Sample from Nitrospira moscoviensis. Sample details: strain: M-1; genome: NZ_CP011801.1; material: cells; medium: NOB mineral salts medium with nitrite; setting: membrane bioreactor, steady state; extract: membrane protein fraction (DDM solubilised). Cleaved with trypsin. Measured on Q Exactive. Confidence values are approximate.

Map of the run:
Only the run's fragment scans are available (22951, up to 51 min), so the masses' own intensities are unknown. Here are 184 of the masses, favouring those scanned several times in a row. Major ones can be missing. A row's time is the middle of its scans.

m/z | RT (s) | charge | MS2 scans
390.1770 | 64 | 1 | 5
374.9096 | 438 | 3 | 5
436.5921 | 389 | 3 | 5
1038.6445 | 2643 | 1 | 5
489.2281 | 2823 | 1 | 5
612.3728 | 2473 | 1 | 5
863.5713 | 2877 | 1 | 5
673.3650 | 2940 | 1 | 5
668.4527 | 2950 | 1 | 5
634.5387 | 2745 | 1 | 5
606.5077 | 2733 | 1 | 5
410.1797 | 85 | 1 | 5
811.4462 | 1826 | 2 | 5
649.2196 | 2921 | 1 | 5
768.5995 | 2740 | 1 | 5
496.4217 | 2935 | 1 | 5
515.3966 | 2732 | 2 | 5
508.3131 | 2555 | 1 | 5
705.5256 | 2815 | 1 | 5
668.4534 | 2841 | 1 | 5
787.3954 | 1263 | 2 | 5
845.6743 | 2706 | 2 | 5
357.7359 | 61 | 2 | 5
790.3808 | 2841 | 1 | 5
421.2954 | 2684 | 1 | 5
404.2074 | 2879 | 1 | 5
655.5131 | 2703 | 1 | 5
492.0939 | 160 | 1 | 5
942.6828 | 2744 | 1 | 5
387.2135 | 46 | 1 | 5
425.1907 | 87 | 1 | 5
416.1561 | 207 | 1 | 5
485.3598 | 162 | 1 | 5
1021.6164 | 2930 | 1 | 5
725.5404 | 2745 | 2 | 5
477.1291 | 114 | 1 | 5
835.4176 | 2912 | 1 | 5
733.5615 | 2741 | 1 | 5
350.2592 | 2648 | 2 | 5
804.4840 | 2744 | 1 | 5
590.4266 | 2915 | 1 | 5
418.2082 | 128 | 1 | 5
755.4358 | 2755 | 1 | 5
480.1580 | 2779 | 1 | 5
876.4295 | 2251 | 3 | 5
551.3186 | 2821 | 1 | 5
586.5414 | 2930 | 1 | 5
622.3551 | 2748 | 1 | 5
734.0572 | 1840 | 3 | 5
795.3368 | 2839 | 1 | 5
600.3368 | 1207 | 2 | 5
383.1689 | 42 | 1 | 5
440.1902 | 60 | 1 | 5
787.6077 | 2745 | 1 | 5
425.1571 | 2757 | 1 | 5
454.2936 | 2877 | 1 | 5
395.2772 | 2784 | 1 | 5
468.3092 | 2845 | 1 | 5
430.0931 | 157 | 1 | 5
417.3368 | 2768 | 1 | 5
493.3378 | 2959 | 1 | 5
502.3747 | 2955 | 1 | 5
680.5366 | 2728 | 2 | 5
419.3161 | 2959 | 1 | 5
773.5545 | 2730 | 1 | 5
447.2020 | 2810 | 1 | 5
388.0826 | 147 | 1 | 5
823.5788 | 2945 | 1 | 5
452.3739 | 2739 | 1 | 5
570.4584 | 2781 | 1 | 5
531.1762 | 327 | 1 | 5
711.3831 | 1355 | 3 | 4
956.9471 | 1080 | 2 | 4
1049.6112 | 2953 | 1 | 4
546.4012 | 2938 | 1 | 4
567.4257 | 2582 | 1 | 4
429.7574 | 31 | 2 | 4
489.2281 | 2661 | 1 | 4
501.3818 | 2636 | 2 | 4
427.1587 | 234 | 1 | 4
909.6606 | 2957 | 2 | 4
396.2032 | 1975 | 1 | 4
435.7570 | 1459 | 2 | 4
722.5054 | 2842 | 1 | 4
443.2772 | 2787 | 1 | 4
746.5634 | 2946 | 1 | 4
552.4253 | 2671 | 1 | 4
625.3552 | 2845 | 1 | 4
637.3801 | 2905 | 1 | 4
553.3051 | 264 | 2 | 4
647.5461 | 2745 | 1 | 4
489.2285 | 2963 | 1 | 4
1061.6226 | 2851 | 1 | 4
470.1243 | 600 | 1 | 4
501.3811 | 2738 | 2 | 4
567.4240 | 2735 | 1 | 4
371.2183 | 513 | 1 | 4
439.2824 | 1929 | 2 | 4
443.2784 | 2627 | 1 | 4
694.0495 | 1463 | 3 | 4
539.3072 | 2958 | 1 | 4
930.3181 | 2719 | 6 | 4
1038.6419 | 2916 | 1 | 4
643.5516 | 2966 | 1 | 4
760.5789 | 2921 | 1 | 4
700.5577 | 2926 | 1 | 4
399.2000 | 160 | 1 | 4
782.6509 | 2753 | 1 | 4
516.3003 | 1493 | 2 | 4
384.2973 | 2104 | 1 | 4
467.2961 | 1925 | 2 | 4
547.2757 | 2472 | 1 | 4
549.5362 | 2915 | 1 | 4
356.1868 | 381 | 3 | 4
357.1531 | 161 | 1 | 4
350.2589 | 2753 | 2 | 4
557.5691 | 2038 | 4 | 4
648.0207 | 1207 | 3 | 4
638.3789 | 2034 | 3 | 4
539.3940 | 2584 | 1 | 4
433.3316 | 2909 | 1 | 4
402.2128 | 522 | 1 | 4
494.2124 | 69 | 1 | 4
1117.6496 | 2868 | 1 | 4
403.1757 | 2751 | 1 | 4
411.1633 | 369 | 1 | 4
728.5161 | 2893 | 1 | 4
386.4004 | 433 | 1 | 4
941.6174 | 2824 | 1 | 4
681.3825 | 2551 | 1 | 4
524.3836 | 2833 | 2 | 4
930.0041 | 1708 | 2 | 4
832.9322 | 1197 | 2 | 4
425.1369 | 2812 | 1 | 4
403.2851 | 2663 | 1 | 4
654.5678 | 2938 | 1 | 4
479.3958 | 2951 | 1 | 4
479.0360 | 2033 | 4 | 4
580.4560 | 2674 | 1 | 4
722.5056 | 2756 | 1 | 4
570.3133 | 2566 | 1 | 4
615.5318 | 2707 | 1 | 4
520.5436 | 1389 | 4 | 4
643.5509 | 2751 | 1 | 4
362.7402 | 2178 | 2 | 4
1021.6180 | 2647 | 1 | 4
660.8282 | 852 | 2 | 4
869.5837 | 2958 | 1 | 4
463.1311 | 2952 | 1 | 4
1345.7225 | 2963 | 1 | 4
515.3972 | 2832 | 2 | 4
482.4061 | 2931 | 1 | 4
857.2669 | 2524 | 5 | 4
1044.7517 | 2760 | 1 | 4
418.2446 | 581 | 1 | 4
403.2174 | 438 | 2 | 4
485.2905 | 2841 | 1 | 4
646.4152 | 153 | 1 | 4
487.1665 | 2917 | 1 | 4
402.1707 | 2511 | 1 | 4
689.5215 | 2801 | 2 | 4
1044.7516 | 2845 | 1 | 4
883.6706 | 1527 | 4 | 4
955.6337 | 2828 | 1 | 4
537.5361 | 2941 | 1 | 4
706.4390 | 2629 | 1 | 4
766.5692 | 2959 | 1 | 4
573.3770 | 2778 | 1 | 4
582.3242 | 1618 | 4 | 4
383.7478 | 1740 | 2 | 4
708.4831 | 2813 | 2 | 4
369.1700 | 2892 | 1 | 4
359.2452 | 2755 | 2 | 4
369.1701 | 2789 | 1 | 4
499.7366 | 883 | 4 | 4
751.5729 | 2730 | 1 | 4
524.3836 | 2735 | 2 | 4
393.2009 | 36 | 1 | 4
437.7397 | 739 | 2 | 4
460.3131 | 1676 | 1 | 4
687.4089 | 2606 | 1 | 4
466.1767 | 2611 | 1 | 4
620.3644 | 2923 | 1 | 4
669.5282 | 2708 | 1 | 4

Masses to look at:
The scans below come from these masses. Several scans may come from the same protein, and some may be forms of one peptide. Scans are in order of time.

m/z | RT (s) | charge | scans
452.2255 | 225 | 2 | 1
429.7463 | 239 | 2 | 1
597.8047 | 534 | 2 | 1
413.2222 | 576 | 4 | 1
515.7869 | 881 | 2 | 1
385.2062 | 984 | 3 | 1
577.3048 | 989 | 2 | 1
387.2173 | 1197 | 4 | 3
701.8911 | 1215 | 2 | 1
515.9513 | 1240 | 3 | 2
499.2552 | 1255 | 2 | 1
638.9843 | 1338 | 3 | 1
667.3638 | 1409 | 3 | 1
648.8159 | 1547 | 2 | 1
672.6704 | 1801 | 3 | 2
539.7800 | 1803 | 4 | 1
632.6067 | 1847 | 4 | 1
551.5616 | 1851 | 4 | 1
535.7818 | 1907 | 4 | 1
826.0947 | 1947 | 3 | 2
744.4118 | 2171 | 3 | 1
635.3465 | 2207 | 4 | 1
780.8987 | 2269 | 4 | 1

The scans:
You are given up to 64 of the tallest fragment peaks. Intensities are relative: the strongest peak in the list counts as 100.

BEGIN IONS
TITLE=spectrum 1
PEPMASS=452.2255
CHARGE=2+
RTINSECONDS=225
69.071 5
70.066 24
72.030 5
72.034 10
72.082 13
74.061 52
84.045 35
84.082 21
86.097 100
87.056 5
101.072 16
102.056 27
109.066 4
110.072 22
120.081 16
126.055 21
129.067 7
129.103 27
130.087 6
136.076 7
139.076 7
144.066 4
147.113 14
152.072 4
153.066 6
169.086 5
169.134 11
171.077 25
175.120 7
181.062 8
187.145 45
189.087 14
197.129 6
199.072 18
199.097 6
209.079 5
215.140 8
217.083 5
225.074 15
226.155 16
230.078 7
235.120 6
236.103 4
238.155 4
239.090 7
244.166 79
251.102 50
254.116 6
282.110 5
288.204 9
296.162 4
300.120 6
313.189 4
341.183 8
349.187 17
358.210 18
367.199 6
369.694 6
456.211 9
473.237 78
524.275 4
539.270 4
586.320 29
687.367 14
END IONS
Proposed sequence: ESTIDNPK
ID confidence: 99%
Protein: Plastocyanin-like domain-containing protein (NITMOv2_3660, A0A0K2GHG0)
Marked peaks: 147.113 is y1, 244.166 is y2, 358.210 is y3, 473.237 is y4, 586.320 is y5, 687.367 is y6, 217.083 is b2, 129.103 is y1-18, 130.087 is y1-17, 226.155 is y2-18, 341.183 is y3-17, 456.211 is y4-17, 199.072 is b2-18, 300.120 is b3-18, 102.056 is a1, 189.087 is a2, 187.145 is int. TI-28, 197.129 is int. TI-18, 215.140 is int. TI, 230.078 is int. DN, 70.066 is imm(P), 74.061 is imm(T), 84.045 is imm(E-18), 84.082 is imm(K-17), 86.097 is imm(L/I), 87.056 is imm(N)

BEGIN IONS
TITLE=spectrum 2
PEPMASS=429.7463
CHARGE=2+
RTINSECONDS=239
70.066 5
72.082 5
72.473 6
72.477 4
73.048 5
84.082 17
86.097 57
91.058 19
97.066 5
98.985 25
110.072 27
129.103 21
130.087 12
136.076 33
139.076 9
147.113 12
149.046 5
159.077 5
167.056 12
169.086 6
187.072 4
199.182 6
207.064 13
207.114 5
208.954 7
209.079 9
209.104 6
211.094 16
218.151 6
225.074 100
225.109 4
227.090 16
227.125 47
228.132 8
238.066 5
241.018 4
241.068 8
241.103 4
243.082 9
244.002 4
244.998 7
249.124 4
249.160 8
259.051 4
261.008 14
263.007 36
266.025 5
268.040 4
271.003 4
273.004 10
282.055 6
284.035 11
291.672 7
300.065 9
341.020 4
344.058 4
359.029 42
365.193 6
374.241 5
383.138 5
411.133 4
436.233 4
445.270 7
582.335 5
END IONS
Proposed sequence: LYHAGVAK
ID confidence: 98%
Protein: Small ribosomal subunit protein uS3 (rpsC, A0A0K2G9M2)
Marked peaks: 147.113 is y1, 218.151 is y2, 374.241 is y4, 582.335 is y6, 291.672 is y6^2, 129.103 is y1-18, 130.087 is y1-17, 249.160 is a2, 365.193 is int. HAGV, 72.082 is imm(V), 84.082 is imm(K-17), 86.097 is imm(L/I), 110.072 is imm(H), 136.076 is imm(Y)

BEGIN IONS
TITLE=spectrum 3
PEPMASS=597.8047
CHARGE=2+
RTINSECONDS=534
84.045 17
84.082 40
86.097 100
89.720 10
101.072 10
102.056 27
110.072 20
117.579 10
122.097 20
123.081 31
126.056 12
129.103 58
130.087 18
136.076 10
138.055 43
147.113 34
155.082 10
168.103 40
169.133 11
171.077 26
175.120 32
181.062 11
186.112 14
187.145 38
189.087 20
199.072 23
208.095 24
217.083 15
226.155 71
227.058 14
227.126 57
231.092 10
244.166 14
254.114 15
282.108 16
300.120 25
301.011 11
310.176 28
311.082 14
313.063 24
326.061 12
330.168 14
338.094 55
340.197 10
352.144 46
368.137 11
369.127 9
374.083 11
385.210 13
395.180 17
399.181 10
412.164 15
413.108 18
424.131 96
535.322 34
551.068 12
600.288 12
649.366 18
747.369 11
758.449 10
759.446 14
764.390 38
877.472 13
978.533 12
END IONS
Against scan 1, this peptide measures about 291.16 Da heavier. Recurring here: that scan's b2 and y1. Moved by the same mass: that scan's y2 to 535.322 (y4 here), y3 to 649.366 (y5 here), y4 to 764.390 (y6 here), y5 to 877.472 (y7 here), y6 to 978.533 (y8 here).
Proposed sequence: ESTIDNPKYK
ID confidence: 99%
Protein: Plastocyanin-like domain-containing protein (NITMOv2_3660, A0A0K2GHG0)
Marked peaks: 147.113 is y1, 310.176 is y2, 535.322 is y4, 649.366 is y5, 764.390 is y6, 877.472 is y7, 978.533 is y8, 217.083 is b2, 129.103 is y1-18, 130.087 is y1-17, 747.369 is y6-17, 199.072 is b2-18, 300.120 is b3-18, 102.056 is a1, 189.087 is a2, 330.168 is int. TID, 340.197 is int. NPK, 84.045 is imm(E-18), 84.082 is imm(K-17), 86.097 is imm(L/I), 136.076 is imm(Y)

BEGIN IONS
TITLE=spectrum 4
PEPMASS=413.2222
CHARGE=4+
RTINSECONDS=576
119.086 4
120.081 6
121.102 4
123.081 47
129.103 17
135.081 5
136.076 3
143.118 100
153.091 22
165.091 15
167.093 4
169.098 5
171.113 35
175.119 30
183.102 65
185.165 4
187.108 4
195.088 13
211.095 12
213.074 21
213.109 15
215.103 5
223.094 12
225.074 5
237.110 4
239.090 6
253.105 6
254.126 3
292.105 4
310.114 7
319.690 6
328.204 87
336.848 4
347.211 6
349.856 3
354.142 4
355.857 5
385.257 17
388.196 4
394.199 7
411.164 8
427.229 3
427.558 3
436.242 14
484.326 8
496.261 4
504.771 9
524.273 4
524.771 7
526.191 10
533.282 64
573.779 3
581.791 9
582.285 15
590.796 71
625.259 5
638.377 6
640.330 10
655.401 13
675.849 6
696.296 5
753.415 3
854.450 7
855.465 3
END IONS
Proposed sequence: no reliable match

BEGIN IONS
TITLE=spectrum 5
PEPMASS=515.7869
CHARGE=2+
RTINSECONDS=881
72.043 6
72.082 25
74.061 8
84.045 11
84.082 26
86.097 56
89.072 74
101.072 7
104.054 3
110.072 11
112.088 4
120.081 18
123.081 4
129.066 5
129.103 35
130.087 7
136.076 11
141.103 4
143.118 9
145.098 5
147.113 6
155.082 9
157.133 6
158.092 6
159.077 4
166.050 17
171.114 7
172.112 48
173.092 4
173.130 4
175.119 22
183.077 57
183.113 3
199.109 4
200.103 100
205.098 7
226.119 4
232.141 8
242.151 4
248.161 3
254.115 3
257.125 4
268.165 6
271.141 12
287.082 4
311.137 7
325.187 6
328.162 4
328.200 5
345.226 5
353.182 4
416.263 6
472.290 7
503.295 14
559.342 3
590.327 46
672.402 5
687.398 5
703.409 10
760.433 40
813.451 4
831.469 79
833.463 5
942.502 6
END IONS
Proposed sequence: AQAGLSSALGR
ID confidence: 99%
Protein: LemA family protein (NITMOv2_4640, A0A0K2GJ93)
Marked peaks: 175.119 is y1, 232.141 is y2, 345.226 is y3, 416.263 is y4, 503.295 is y5, 590.327 is y6, 703.409 is y7, 760.433 is y8, 831.469 is y9, 200.103 is b2, 271.141 is b3, 328.162 is b4, 158.092 is y1-17, 328.200 is y3-17, 942.502 is y10-17, 183.077 is b2-17, 254.115 is b3-17, 311.137 is b4-17, 129.066 is int. AG, 143.118 is int. GL-28, 159.077 is int. SA, 171.114 is int. GL, 242.151 is int. AGL, 257.125 is int. QAG, 84.045 is imm(Q-17), 86.097 is imm(L/I), 101.072 is imm(Q), 112.088 is imm(R-17)

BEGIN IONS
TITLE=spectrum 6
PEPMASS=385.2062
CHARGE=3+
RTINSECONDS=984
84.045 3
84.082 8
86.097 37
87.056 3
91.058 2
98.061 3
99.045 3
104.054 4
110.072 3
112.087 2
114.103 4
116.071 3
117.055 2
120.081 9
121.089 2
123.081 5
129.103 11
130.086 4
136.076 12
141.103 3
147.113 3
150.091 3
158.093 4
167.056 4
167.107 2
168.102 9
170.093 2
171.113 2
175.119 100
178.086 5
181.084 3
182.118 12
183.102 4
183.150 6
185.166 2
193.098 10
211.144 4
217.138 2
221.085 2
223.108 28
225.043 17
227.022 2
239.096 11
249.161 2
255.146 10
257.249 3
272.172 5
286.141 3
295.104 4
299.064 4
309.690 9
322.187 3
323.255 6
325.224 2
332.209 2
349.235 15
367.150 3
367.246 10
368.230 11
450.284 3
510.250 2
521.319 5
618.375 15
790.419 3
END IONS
Proposed sequence: SYIGDPAKFR
ID confidence: 50%
Alternatives: SYLGDPAKFR (50%)
The I/L forms fit the peaks equally well.
Protein: Plastocyanin-like domain-containing protein (NITMOv2_3660, A0A0K2GHG0)
Marked peaks (top candidate): 175.119 is y1, 322.187 is y2, 450.284 is y3, 521.319 is y4, 618.375 is y5, 309.690 is y5^2, 790.419 is y7, 158.093 is y1-17, 223.108 is a2, 171.113 is int. IG, 286.141 is int. IGD, 84.082 is imm(K-17), 86.097 is imm(L/I), 112.087 is imm(R-17), 120.081 is imm(F), 136.076 is imm(Y)

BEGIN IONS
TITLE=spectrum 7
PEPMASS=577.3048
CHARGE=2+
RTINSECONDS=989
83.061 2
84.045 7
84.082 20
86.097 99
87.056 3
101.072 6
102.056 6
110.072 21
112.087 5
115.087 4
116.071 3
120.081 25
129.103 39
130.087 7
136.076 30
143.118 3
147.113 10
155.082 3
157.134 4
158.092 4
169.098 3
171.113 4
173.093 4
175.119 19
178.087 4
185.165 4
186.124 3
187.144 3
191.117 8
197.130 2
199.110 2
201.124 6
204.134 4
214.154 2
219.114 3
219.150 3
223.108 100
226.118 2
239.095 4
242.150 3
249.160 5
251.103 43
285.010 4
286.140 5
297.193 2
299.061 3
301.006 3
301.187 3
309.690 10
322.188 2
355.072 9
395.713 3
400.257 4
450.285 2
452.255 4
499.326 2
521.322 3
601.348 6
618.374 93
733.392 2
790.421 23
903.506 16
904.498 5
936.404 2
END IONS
Proposed sequence: SYIGDPAKFR
ID confidence: 50%
Alternatives: SYLGDPAKFR (50%)
The I/L forms fit the peaks equally well.
Protein: Plastocyanin-like domain-containing protein (NITMOv2_3660, A0A0K2GHG0)
Marked peaks (top candidate): 175.119 is y1, 322.188 is y2, 450.285 is y3, 521.322 is y4, 618.374 is y5, 309.690 is y5^2, 790.421 is y7, 395.713 is y7^2, 903.506 is y8, 452.255 is y8^2, 251.103 is b2, 158.092 is y1-17, 601.348 is y5-17, 223.108 is a2, 143.118 is int. IG-28, 169.098 is int. PA, 171.113 is int. IG, 286.140 is int. IGD, 297.193 is int. PAK, 84.082 is imm(K-17), 86.097 is imm(L/I), 112.087 is imm(R-17), 120.081 is imm(F), 136.076 is imm(Y)

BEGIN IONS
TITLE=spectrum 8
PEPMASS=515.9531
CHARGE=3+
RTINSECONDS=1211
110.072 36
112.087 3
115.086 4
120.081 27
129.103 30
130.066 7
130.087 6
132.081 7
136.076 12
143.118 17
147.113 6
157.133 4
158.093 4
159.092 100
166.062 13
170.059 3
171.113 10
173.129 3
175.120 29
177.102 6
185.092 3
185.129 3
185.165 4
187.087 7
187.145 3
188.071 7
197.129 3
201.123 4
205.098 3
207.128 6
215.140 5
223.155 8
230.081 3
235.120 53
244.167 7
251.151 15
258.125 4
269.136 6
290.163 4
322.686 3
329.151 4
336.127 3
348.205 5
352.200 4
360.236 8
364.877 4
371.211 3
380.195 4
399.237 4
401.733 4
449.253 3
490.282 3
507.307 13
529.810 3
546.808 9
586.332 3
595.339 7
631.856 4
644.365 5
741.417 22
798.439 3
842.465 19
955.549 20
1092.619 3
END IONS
Proposed sequence: VAWPHLTPHFGKR
ID confidence: 99%
Protein: Plastocyanin-like domain-containing protein (NITMOv2_3660, A0A0K2GHG0)
Marked peaks: 175.120 is y1, 360.236 is y3, 507.307 is y4, 644.365 is y5, 322.686 is y5^2, 741.417 is y6, 371.211 is y6^2, 842.465 is y7, 955.549 is y8, 546.808 is y9^2, 595.339 is y10^2, 171.113 is b2, 158.093 is y1-17, 490.282 is y4-17, 586.332 is y10-18^2, 143.118 is a2, 177.102 is int. FG-28, 187.145 is int. LT-28, 197.129 is int. LT-18, 205.098 is int. FG, 215.140 is int. LT, 223.155 is int. HL-28, 235.120 is int. PH, 251.151 is int. HL, 258.125 is int. AW, 348.205 is int. PHL, 352.200 is int. HLT, 449.253 is int. PHLT, 110.072 is imm(H), 112.087 is imm(R-17), 120.081 is imm(F), 159.092 is imm(W)

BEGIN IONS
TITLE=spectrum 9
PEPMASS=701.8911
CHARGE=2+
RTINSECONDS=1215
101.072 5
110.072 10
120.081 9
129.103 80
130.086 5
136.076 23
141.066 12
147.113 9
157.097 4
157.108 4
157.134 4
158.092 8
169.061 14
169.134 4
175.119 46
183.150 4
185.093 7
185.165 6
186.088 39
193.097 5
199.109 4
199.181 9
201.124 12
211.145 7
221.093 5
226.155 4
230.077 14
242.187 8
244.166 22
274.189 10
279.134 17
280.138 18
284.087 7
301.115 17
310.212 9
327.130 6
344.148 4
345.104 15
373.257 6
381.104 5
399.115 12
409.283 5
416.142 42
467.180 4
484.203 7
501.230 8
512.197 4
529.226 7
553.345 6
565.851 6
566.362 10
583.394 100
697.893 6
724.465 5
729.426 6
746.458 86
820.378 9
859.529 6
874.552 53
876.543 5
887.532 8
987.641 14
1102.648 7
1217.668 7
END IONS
Proposed sequence: ANDDLKYPLVVR
ID confidence: 99%
Protein: Plastocyanin-like domain-containing protein (NITMOv2_3660, A0A0K2GHG0)
Marked peaks: 175.119 is y1, 274.189 is y2, 373.257 is y3, 583.394 is y5, 746.458 is y6, 874.552 is y7, 987.641 is y8, 186.088 is b2, 301.115 is b3, 416.142 is b4, 529.226 is b5, 820.378 is b7, 157.108 is y1-18, 566.362 is y5-17, 729.426 is y6-17, 169.061 is b2-17, 284.087 is b3-17, 399.115 is b4-17, 512.197 is b5-17, 158.092 is a2, 501.230 is a5, 183.150 is int. PL-28, 211.145 is int. PL, 230.077 is int. ND, 242.187 is int. LK, 310.212 is int. PLV, 344.148 is int. DDL, 345.104 is int. NDD, 409.283 is int. PLVV, 136.076 is imm(Y)

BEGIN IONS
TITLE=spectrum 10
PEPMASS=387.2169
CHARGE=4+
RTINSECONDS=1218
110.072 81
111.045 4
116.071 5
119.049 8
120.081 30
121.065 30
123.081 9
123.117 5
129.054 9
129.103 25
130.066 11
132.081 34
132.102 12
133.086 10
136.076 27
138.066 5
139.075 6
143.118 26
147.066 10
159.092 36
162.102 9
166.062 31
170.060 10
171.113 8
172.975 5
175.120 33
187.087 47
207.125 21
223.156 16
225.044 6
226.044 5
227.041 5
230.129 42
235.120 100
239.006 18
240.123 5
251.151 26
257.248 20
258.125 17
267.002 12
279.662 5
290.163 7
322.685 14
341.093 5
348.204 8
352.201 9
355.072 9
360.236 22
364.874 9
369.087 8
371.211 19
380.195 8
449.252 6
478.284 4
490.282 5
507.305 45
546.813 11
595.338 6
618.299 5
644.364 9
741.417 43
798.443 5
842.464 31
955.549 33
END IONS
The same neutral mass as scan 8, at another charge and at about the same time. Shared peaks include that scan's y5, y5^2, y6, y6^2, y7, y8, y9^2 and y10^2.
Proposed sequence: VAWPHLTPHFGKR
ID confidence: 99%
Protein: Plastocyanin-like domain-containing protein (NITMOv2_3660, A0A0K2GHG0)
Marked peaks: 175.120 is y1, 360.236 is y3, 507.305 is y4, 644.364 is y5, 322.685 is y5^2, 741.417 is y6, 371.211 is y6^2, 842.464 is y7, 955.549 is y8, 546.813 is y9^2, 364.874 is y9^3, 595.338 is y10^2, 171.113 is b2, 490.282 is y4-17, 143.118 is a2, 207.125 is int. PH-28, 223.156 is int. HL-28, 230.129 is int. AW-28, 235.120 is int. PH, 251.151 is int. HL, 258.125 is int. AW, 348.204 is int. PHL, 352.201 is int. HLT, 449.252 is int. PHLT, 110.072 is imm(H), 120.081 is imm(F), 159.092 is imm(W)

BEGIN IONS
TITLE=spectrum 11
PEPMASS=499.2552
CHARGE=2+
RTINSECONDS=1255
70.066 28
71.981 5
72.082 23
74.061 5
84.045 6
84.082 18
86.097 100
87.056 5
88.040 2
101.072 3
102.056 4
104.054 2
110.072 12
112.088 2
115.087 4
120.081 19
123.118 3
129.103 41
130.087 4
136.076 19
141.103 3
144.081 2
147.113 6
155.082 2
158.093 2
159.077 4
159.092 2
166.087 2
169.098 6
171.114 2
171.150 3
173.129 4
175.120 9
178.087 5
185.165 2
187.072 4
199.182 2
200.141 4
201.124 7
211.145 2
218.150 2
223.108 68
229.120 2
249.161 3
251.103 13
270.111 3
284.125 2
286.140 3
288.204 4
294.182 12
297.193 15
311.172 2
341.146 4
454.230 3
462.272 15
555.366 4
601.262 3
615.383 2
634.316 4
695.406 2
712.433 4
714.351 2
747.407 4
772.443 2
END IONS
Proposed sequence: SYIGDPAKF
ID confidence: 40%
Alternatives: SYLGDPAKF (10%)
The I/L forms fit the peaks equally well.
Protein: Plastocyanin-like domain-containing protein (NITMOv2_3660, A0A0K2GHG0), if the peptide is right
Marked peaks (top candidate): 166.087 is y1, 294.182 is y2, 462.272 is y4, 634.316 is y6, 747.407 is y7, 251.103 is b2, 223.108 is a2, 141.103 is int. PA-28, 169.098 is int. PA, 171.114 is int. IG, 200.141 is int. AK, 270.111 is int. GDP, 284.125 is int. DPA, 286.140 is int. IGD, 297.193 is int. PAK, 341.146 is int. GDPA, 70.066 is imm(P), 84.082 is imm(K-17), 86.097 is imm(L/I), 88.040 is imm(D), 120.081 is imm(F), 136.076 is imm(Y)

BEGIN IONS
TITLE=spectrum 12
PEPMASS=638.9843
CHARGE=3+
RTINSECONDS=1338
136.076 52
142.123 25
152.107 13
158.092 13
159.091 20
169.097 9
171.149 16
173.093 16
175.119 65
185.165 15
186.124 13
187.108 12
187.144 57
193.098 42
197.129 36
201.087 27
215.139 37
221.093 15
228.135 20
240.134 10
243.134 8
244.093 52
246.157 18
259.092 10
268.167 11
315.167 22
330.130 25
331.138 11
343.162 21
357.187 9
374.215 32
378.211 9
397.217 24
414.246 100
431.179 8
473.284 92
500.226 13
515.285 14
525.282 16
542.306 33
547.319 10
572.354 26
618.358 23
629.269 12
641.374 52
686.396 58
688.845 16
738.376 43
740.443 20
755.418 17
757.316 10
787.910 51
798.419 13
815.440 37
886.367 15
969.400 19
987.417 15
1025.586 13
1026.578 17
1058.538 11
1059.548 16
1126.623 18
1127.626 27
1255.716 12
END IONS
Proposed sequence: GYAAHEQETLENVVQAR
ID confidence: 99%
Protein: LemA family protein (NITMOv2_4640, A0A0K2GJ93)
Marked peaks: 175.119 is y1, 246.157 is y2, 374.215 is y3, 473.284 is y4, 572.354 is y5, 686.396 is y6, 815.440 is y7, 515.285 is y9^2, 221.093 is b2, 500.226 is b5, 629.269 is b6, 886.367 is b8, 987.417 is b9, 158.092 is y1-17, 357.187 is y3-17, 798.419 is y7-17, 969.400 is b9-18, 193.098 is a2, 343.162 is int. ENV, 136.076 is imm(Y)
Probably mixed in: LTAEEIKTGDIVVQPAAR, 3+, precursor 637.69. Ions: 215.139 is b2, 414.246 is y4, 542.306 is y5, 641.374 is y6, 740.443 is y7, 1058.538 is b10, 1126.623 is y11

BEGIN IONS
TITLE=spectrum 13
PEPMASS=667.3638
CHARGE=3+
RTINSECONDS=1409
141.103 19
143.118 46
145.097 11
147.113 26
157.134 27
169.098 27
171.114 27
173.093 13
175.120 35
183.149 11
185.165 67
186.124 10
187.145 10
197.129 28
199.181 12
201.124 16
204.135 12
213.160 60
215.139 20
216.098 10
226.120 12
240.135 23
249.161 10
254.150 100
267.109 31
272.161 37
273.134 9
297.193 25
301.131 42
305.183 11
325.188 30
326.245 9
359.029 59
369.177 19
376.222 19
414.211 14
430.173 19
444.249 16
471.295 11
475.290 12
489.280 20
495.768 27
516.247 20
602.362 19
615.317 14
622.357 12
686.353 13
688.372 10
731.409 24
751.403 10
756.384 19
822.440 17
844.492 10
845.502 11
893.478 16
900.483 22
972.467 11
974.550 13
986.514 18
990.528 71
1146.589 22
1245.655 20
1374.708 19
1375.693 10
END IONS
Proposed sequence: VLIYHEVGDEAFRPLNK
ID confidence: 99%
Protein: Plastocyanin-like domain-containing protein (NITMOv2_3660, A0A0K2GHG0)
Marked peaks: 147.113 is y1, 471.295 is y4, 845.502 is y7, 974.550 is y8, 1146.589 is y10, 1245.655 is y11, 1374.708 is y12, 756.384 is y13^2, 213.160 is b2, 326.245 is b3, 185.165 is a2, 325.188 is int. PLN, 430.173 is int. YHE

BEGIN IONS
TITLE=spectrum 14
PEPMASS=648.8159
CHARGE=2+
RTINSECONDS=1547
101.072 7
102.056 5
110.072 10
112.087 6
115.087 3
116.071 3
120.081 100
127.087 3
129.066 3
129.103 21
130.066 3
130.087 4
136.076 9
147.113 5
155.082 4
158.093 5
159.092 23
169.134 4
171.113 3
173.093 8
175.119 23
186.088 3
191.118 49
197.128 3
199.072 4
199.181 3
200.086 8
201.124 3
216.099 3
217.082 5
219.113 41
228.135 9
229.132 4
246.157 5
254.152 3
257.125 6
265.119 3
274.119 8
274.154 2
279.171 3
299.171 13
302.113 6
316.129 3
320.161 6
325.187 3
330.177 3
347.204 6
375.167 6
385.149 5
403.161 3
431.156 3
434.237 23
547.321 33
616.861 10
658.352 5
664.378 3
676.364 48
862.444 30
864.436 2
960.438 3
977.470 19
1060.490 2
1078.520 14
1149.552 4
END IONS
Proposed sequence: QVM(ox)EEAALAYR
ID confidence: 85%
Protein: Putative nickel insertion protein (NITMOv2_0483, A0A0K2G7U4)
Marked peaks: 175.119 is y1, 664.378 is y6, 228.135 is b2, 375.167 is b3, 158.093 is y1-17, 101.072 is a1, 102.056 is imm(E), 112.087 is imm(R-17), 136.076 is imm(Y)
Probably mixed in: FATNWELSTAR, 2+, precursor 648.32. Ions: 219.113 is b2, 246.157 is y2, 320.161 is b3, 347.204 is y3, 434.237 is y4, 547.321 is y5, 676.364 is y6, 862.444 is y7

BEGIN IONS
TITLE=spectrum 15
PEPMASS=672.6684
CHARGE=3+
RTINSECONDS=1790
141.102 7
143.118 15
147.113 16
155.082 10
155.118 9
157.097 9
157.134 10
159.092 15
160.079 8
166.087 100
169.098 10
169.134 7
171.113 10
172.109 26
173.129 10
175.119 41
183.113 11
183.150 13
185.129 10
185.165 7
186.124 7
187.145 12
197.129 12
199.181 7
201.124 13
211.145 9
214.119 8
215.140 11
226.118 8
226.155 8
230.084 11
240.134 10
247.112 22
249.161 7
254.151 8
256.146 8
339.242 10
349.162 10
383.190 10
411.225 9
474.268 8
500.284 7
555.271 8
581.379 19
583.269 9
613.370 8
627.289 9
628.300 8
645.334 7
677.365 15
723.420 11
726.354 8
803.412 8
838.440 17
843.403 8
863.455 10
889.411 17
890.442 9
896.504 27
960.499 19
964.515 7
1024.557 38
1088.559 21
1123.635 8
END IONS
Proposed sequence: VM(ox)FSPNHVGAPWLEM(ox)IR
ID confidence: 90%
Protein: Plastocyanin-like domain-containing protein (NITMOv2_3660, A0A0K2GHG0)
Marked peaks: 175.119 is y1, 677.365 is y5, 960.499 is y7, 1088.559 is y9, 247.112 is b2, 500.284 is y4-64, 613.370 is y5-64, 896.504 is y7-64, 1024.557 is y9-64, 1123.635 is y10-64, 183.113 is b2-64, 159.092 is imm(W)

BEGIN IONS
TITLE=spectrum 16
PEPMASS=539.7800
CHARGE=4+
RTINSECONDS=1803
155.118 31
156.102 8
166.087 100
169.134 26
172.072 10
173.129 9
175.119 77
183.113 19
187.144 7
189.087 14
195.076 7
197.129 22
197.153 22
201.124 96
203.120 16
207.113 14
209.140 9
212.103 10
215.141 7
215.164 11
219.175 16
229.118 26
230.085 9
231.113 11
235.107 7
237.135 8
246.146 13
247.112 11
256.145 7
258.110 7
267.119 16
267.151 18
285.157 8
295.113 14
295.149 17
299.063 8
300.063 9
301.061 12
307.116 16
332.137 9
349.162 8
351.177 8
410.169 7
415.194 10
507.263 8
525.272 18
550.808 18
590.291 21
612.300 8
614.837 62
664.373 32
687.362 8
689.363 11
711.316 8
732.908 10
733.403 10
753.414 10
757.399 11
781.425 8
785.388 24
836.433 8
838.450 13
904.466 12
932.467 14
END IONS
Proposed sequence: VM(ox)FSPNHVGAPWLEMIRR
ID confidence: 90%
Protein: Plastocyanin-like domain-containing protein (NITMOv2_3660, A0A0K2GHG0)
Marked peaks: 175.119 is y1, 550.808 is y8^2, 614.837 is y10^2, 664.373 is y11^2, 732.908 is y12^2, 838.450 is y14^2, 247.112 is b2, 415.194 is b7^2, 687.362 is y5-17, 183.113 is b2-64, 349.162 is int. PNH, 351.177 is int. NHV, 733.403 is y12^2 13C

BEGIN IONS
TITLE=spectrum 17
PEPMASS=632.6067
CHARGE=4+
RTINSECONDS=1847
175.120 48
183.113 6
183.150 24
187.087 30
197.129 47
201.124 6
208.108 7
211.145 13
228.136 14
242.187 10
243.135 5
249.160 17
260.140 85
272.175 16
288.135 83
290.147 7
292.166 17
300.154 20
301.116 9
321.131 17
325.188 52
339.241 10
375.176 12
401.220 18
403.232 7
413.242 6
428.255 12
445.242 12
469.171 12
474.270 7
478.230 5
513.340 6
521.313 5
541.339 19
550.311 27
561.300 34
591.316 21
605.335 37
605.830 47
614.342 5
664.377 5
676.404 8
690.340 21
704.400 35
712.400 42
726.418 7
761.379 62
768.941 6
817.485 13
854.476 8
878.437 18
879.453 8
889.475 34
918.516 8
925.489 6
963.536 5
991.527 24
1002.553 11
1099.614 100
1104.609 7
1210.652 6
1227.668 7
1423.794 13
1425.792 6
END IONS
Proposed sequence: TWIYKGELLPVQPLKAESALDR
ID confidence: 99%
Protein: Small ribosomal subunit protein uS3 (rpsC, A0A0K2G9M2)
Marked peaks: 175.120 is y1, 290.147 is y2, 403.232 is y3, 474.270 is y4, 561.300 is y5, 690.340 is y6, 761.379 is y7, 889.475 is y8, 445.242 is y8^2, 1002.553 is y9, 1099.614 is y10, 550.311 is y10^2, 1227.668 is y11, 614.342 is y11^2, 1423.794 is y13, 712.400 is y13^2, 768.941 is y14^2, 918.516 is y17^2, 288.135 is b2, 401.220 is b3, 878.437 is b7, 991.527 is b8, 1104.609 is b9, 1210.652 is y11-17, 605.335 is y11-18^2, 605.830 is y11-17^2, 260.140 is a2, 963.536 is a8, 183.150 is int. LP-28, 197.129 is int. PV, 211.145 is int. LP, 228.136 is int. VQ, 242.187 is int. LK, 243.135 is int. EL, 292.166 is int. YK, 300.154 is int. GEL, 325.188 is int. PVQ, 339.241 is int. PLK, 413.242 is int. GELL, 428.255 is int. KGEL, 478.230 is int. YKGE

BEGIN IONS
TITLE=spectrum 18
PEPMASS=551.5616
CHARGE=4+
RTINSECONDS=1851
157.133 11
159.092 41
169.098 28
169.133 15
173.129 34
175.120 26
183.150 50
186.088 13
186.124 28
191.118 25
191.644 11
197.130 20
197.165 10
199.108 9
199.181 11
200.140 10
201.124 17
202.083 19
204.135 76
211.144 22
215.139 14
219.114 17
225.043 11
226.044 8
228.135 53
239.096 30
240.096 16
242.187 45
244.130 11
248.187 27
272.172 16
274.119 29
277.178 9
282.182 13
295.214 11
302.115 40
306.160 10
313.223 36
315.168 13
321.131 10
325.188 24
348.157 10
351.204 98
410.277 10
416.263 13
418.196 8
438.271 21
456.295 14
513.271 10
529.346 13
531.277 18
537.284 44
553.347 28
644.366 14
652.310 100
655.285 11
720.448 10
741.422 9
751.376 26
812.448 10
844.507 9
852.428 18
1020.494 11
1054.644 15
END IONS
Proposed sequence: IKAPISSDKLIGQTVDWFGK
ID confidence: 99%
Protein: Plastocyanin-like domain-containing protein (NITMOv2_3660, A0A0K2GHG0)
Marked peaks: 204.135 is y2, 351.204 is y3, 537.284 is y4, 652.310 is y5, 751.376 is y6, 852.428 is y7, 242.187 is b2, 313.223 is b3, 410.277 is b4, 812.448 is b8, 186.124 is y2-18, 295.214 is b3-18, 197.130 is b4-17^2, 282.182 is int. API, 418.196 is int. SSDK, 159.092 is imm(W)

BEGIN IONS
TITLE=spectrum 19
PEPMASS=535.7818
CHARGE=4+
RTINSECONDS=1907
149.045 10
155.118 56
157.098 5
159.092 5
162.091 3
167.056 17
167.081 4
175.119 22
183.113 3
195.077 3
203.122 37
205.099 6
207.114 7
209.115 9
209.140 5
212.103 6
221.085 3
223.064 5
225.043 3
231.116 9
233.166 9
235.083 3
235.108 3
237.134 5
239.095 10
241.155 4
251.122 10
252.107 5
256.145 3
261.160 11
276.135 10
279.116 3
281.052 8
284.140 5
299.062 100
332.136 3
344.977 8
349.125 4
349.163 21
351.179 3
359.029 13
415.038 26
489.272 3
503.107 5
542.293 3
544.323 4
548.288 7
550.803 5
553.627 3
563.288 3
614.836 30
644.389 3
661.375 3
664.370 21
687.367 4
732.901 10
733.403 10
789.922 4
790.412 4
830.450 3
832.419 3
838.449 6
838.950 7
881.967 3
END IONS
Against scan 16, the neutral mass is about 15.99 Da lighter. Shared peaks include that scan's y1, y8^2, y10^2, y11^2, y12^2 and y14^2. Moved by the same mass: scan 16's b2 to 231.116.
Proposed sequence: VMFSPNHVGAPWLEMIRR
ID confidence: 99%
Protein: Plastocyanin-like domain-containing protein (NITMOv2_3660, A0A0K2GHG0)
Marked peaks: 175.119 is y1, 550.803 is y8^2, 614.836 is y10^2, 664.370 is y11^2, 732.901 is y12^2, 789.922 is y13^2, 838.449 is y14^2, 881.967 is y15^2, 231.116 is b2, 687.367 is y5-17, 542.293 is y8-17^2, 203.122 is a2, 349.163 is int. PNH, 351.179 is int. NHV, 159.092 is imm(W), 733.403 is y12^2 13C, 838.950 is y14^2 13C

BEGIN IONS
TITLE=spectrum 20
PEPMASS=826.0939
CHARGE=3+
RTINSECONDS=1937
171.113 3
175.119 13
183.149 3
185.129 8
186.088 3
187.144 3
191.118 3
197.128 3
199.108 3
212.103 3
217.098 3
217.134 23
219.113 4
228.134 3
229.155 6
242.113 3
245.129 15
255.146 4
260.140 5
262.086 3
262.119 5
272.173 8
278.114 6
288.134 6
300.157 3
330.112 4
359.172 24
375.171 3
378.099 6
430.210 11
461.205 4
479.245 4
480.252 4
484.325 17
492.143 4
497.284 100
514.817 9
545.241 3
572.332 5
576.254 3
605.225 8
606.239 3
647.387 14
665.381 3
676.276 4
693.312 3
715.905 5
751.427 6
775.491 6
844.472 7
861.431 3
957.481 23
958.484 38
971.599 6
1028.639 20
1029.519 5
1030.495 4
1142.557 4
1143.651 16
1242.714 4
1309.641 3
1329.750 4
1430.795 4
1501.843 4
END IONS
Proposed sequence: AIDDM(ox)NLWATSVN(deam)GPVKYPVIR
ID confidence: 99%
Protein: Plastocyanin-like domain-containing protein (NITMOv2_3660, A0A0K2GHG0)
Marked peaks: 175.119 is y1, 484.325 is y4, 647.387 is y5, 775.491 is y6, 971.599 is y8, 1028.639 is y9, 514.817 is y9^2, 1143.651 is y10, 572.332 is y10^2, 1242.714 is y11, 1329.750 is y12, 665.381 is y12^2, 1430.795 is y13, 715.905 is y13^2, 1501.843 is y14, 751.427 is y14^2, 844.472 is y15^2, 185.129 is b2, 300.157 is b3, 1142.557 is b21-18^2, 359.172 is int. WAT, 375.171 is int. M(ox)NL, 378.099 is int. DDM(ox), 492.143 is int. DDM(ox)N

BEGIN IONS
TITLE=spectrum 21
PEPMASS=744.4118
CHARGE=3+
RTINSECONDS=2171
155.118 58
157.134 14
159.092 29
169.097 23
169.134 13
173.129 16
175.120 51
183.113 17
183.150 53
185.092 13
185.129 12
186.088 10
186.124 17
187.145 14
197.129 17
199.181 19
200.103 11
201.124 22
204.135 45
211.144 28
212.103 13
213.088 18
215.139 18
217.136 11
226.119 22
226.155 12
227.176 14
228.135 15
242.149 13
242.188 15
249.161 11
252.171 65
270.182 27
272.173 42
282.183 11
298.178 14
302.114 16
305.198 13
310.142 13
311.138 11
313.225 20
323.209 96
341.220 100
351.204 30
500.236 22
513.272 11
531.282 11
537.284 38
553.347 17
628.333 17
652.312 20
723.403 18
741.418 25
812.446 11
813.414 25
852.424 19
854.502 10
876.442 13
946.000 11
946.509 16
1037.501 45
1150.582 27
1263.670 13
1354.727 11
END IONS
Relative to scan 18, this peptide measures about 28.00 Da heavier. Shared peaks include that scan's y2, y3, y4, y5 and y7. Shifted by that mass: that scan's b2 to 270.182, b3 to 341.220.
Proposed sequence: (fo)-IKAPISSDKLIGQTVDWFGK
ID confidence: 70%
Alternatives: IK(fo)APISSDKLIGQTVDWFGK (15%)
Same sequence; the site is what is uncertain.
Protein: Plastocyanin-like domain-containing protein (NITMOv2_3660, A0A0K2GHG0)
Marked peaks (top candidate): 204.135 is y2, 351.204 is y3, 537.284 is y4, 652.312 is y5, 852.424 is y7, 1037.501 is y9, 1150.582 is y10, 1263.670 is y11, 946.000 is y17^2, 270.182 is b2, 341.220 is b3, 186.124 is y2-18, 252.171 is b2-18, 323.209 is b3-18, 242.188 is a2, 313.225 is a3, 169.097 is int. AP, 173.129 is int. IS-28, 183.113 is int. IS-18, 183.150 is int. PI-28, 186.088 is int. GQ, 199.181 is int. LI-28, 201.124 is int. IS, 211.144 is int. PI, 227.176 is int. LI, 282.183 is int. API, 298.178 is int. PIS, 302.114 is int. DW, 500.236 is int. PISSD, 628.333 is int. PISSDK, 159.092 is imm(W), 946.509 is y17^2 13C

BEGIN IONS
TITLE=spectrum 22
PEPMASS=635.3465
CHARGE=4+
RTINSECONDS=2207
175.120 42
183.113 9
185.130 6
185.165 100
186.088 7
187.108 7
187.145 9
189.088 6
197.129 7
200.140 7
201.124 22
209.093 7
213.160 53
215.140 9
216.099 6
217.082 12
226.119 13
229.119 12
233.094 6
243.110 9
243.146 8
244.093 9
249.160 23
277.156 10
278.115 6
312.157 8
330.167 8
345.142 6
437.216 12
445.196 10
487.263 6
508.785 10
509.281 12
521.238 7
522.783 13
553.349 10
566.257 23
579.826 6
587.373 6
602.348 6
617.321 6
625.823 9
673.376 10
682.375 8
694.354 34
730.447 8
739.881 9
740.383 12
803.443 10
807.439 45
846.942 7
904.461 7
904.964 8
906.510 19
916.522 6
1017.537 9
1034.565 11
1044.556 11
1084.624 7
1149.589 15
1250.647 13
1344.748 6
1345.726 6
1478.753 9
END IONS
Proposed sequence: IVIYNKDTIDLTDQVIKEFDR
ID confidence: 99%
Protein: Putative Periplasmic chaperone Skp (NITMOv2_1689, A0A0K2GB62)
Marked peaks: 175.120 is y1, 437.216 is y3, 566.257 is y4, 694.354 is y5, 807.439 is y6, 906.510 is y7, 1034.565 is y8, 1149.589 is y9, 1250.647 is y10, 625.823 is y10^2, 1478.753 is y12, 739.881 is y12^2, 846.942 is y14^2, 904.461 is y15^2, 213.160 is b2, 1017.537 is y8-17, 508.785 is y8-18^2, 1345.726 is y11-18, 185.165 is a2, 187.145 is int. TI-28, 189.088 is int. DT-28, 197.129 is int. TI-18, 201.124 is int. ID-28, 215.140 is int. TI, 216.099 is int. DQ-28, 217.082 is int. DT, 229.119 is int. ID, 243.146 is int. NK, 244.093 is int. DQ, 249.160 is int. IY-28, 277.156 is int. IY, 278.115 is int. YN, 312.157 is int. DTI-18, 330.167 is int. DTI, 345.142 is int. TDQ, 445.196 is int. DTID, 521.238 is int. YNKD, 740.383 is y12^2 13C, 904.964 is y15^2 13C

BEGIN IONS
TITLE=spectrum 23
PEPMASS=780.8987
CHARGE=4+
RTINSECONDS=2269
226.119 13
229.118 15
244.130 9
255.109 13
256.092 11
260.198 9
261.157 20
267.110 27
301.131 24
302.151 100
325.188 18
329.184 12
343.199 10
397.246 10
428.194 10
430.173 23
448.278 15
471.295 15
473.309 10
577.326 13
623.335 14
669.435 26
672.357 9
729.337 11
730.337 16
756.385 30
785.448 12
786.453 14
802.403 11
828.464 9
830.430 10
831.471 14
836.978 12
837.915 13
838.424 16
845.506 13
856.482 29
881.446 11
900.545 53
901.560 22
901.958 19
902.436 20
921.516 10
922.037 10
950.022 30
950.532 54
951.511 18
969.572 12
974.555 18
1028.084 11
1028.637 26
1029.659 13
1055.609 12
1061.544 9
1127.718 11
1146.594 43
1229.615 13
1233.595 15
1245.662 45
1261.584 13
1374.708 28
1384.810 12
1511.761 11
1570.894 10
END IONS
Compared with scan 13, this peptide measures about 1120.50 Da heavier. Shared peaks include scan 13's y4, y7, y8, y10, y11, y12 and y13^2.
Proposed sequence: NGTGPDFREFVLIYHEVGDEAFRPLNK
ID confidence: 90%
Protein: Plastocyanin-like domain-containing protein (NITMOv2_3660, A0A0K2GHG0)
Marked peaks: 261.157 is y2, 471.295 is y4, 845.506 is y7, 974.555 is y8, 1146.594 is y10, 1245.662 is y11, 623.335 is y11^2, 1374.708 is y12, 1511.761 is y13, 756.385 is y13^2, 837.915 is y14^2, 244.130 is y2-17, 255.109 is b3-18, 256.092 is b3-17, 325.188 is int. PLN, 430.173 is int. YHE, 838.424 is y14^2 13C

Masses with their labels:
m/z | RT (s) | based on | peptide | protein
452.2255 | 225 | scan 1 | ESTIDNPK | Plastocyanin-like domain-containing protein (A0A0K2GHG0)
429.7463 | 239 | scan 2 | LYHAGVAK | rpsC
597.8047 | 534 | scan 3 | ESTIDNPKYK | Plastocyanin-like domain-containing protein (A0A0K2GHG0)
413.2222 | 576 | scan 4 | unlabelled | -
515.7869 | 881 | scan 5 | AQAGLSSALGR | LemA family protein (A0A0K2GJ93)
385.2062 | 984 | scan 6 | SYIGDPAKFR (I or L uncertain) | Plastocyanin-like domain-containing protein (A0A0K2GHG0)
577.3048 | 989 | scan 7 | SYIGDPAKFR (I or L uncertain) | Plastocyanin-like domain-containing protein (A0A0K2GHG0)
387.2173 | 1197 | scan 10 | VAWPHLTPHFGKR | Plastocyanin-like domain-containing protein (A0A0K2GHG0)
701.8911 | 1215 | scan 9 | ANDDLKYPLVVR | Plastocyanin-like domain-containing protein (A0A0K2GHG0)
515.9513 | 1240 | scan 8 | VAWPHLTPHFGKR | Plastocyanin-like domain-containing protein (A0A0K2GHG0)
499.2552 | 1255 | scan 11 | SYIGDPAKF (only a guess) | Plastocyanin-like domain-containing protein (A0A0K2GHG0), if the peptide is right
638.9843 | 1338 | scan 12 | GYAAHEQETLENVVQAR | LemA family protein (A0A0K2GJ93)
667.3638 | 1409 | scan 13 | VLIYHEVGDEAFRPLNK | Plastocyanin-like domain-containing protein (A0A0K2GHG0)
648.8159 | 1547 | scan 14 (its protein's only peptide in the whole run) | QVM(ox)EEAALAYR | Putative nickel insertion protein (A0A0K2G7U4) (rests on one peptide)
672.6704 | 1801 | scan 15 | VM(ox)FSPNHVGAPWLEM(ox)IR | Plastocyanin-like domain-containing protein (A0A0K2GHG0)
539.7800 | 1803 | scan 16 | VM(ox)FSPNHVGAPWLEMIRR | Plastocyanin-like domain-containing protein (A0A0K2GHG0)
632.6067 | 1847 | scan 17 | TWIYKGELLPVQPLKAESALDR | rpsC
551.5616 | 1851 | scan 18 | IKAPISSDKLIGQTVDWFGK | Plastocyanin-like domain-containing protein (A0A0K2GHG0)
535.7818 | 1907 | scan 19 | VMFSPNHVGAPWLEMIRR | Plastocyanin-like domain-containing protein (A0A0K2GHG0)
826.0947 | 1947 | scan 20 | AIDDM(ox)NLWATSVN(deam)GPVKYPVIR | Plastocyanin-like domain-containing protein (A0A0K2GHG0)
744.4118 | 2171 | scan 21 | (fo)-IKAPISSDKLIGQTVDWFGK (site uncertain) | Plastocyanin-like domain-containing protein (A0A0K2GHG0)
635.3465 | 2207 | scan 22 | IVIYNKDTIDLTDQVIKEFDR | Putative Periplasmic chaperone Skp (A0A0K2GB62)
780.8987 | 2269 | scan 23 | NGTGPDFREFVLIYHEVGDEAFRPLNK | Plastocyanin-like domain-containing protein (A0A0K2GHG0)

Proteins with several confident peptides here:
- Scans 1, 3, 6, 7, 8, 9, 10, 13, 15, 16, 18, 19, 20, 21 and 23: 11 peptides of Plastocyanin-like domain-containing protein (NITMOv2_3660, A0A0K2GHG0). These scans cover residues 329-355, 420-429, 456-477, 559-578, 645-654, 673-703 and 774-785 of its 1614 residues. Scan 11 may belong here too.
- Scans 2 and 17: 2 peptides of Small ribosomal subunit protein uS3 (rpsC, A0A0K2G9M2). These scans cover residues 46-53 and 199-220 of its 223 residues.
- Scans 5 and 12: 2 peptides of LemA family protein (NITMOv2_4640, A0A0K2GJ93). These scans cover residues 62-78 and 103-113 of its 199 residues.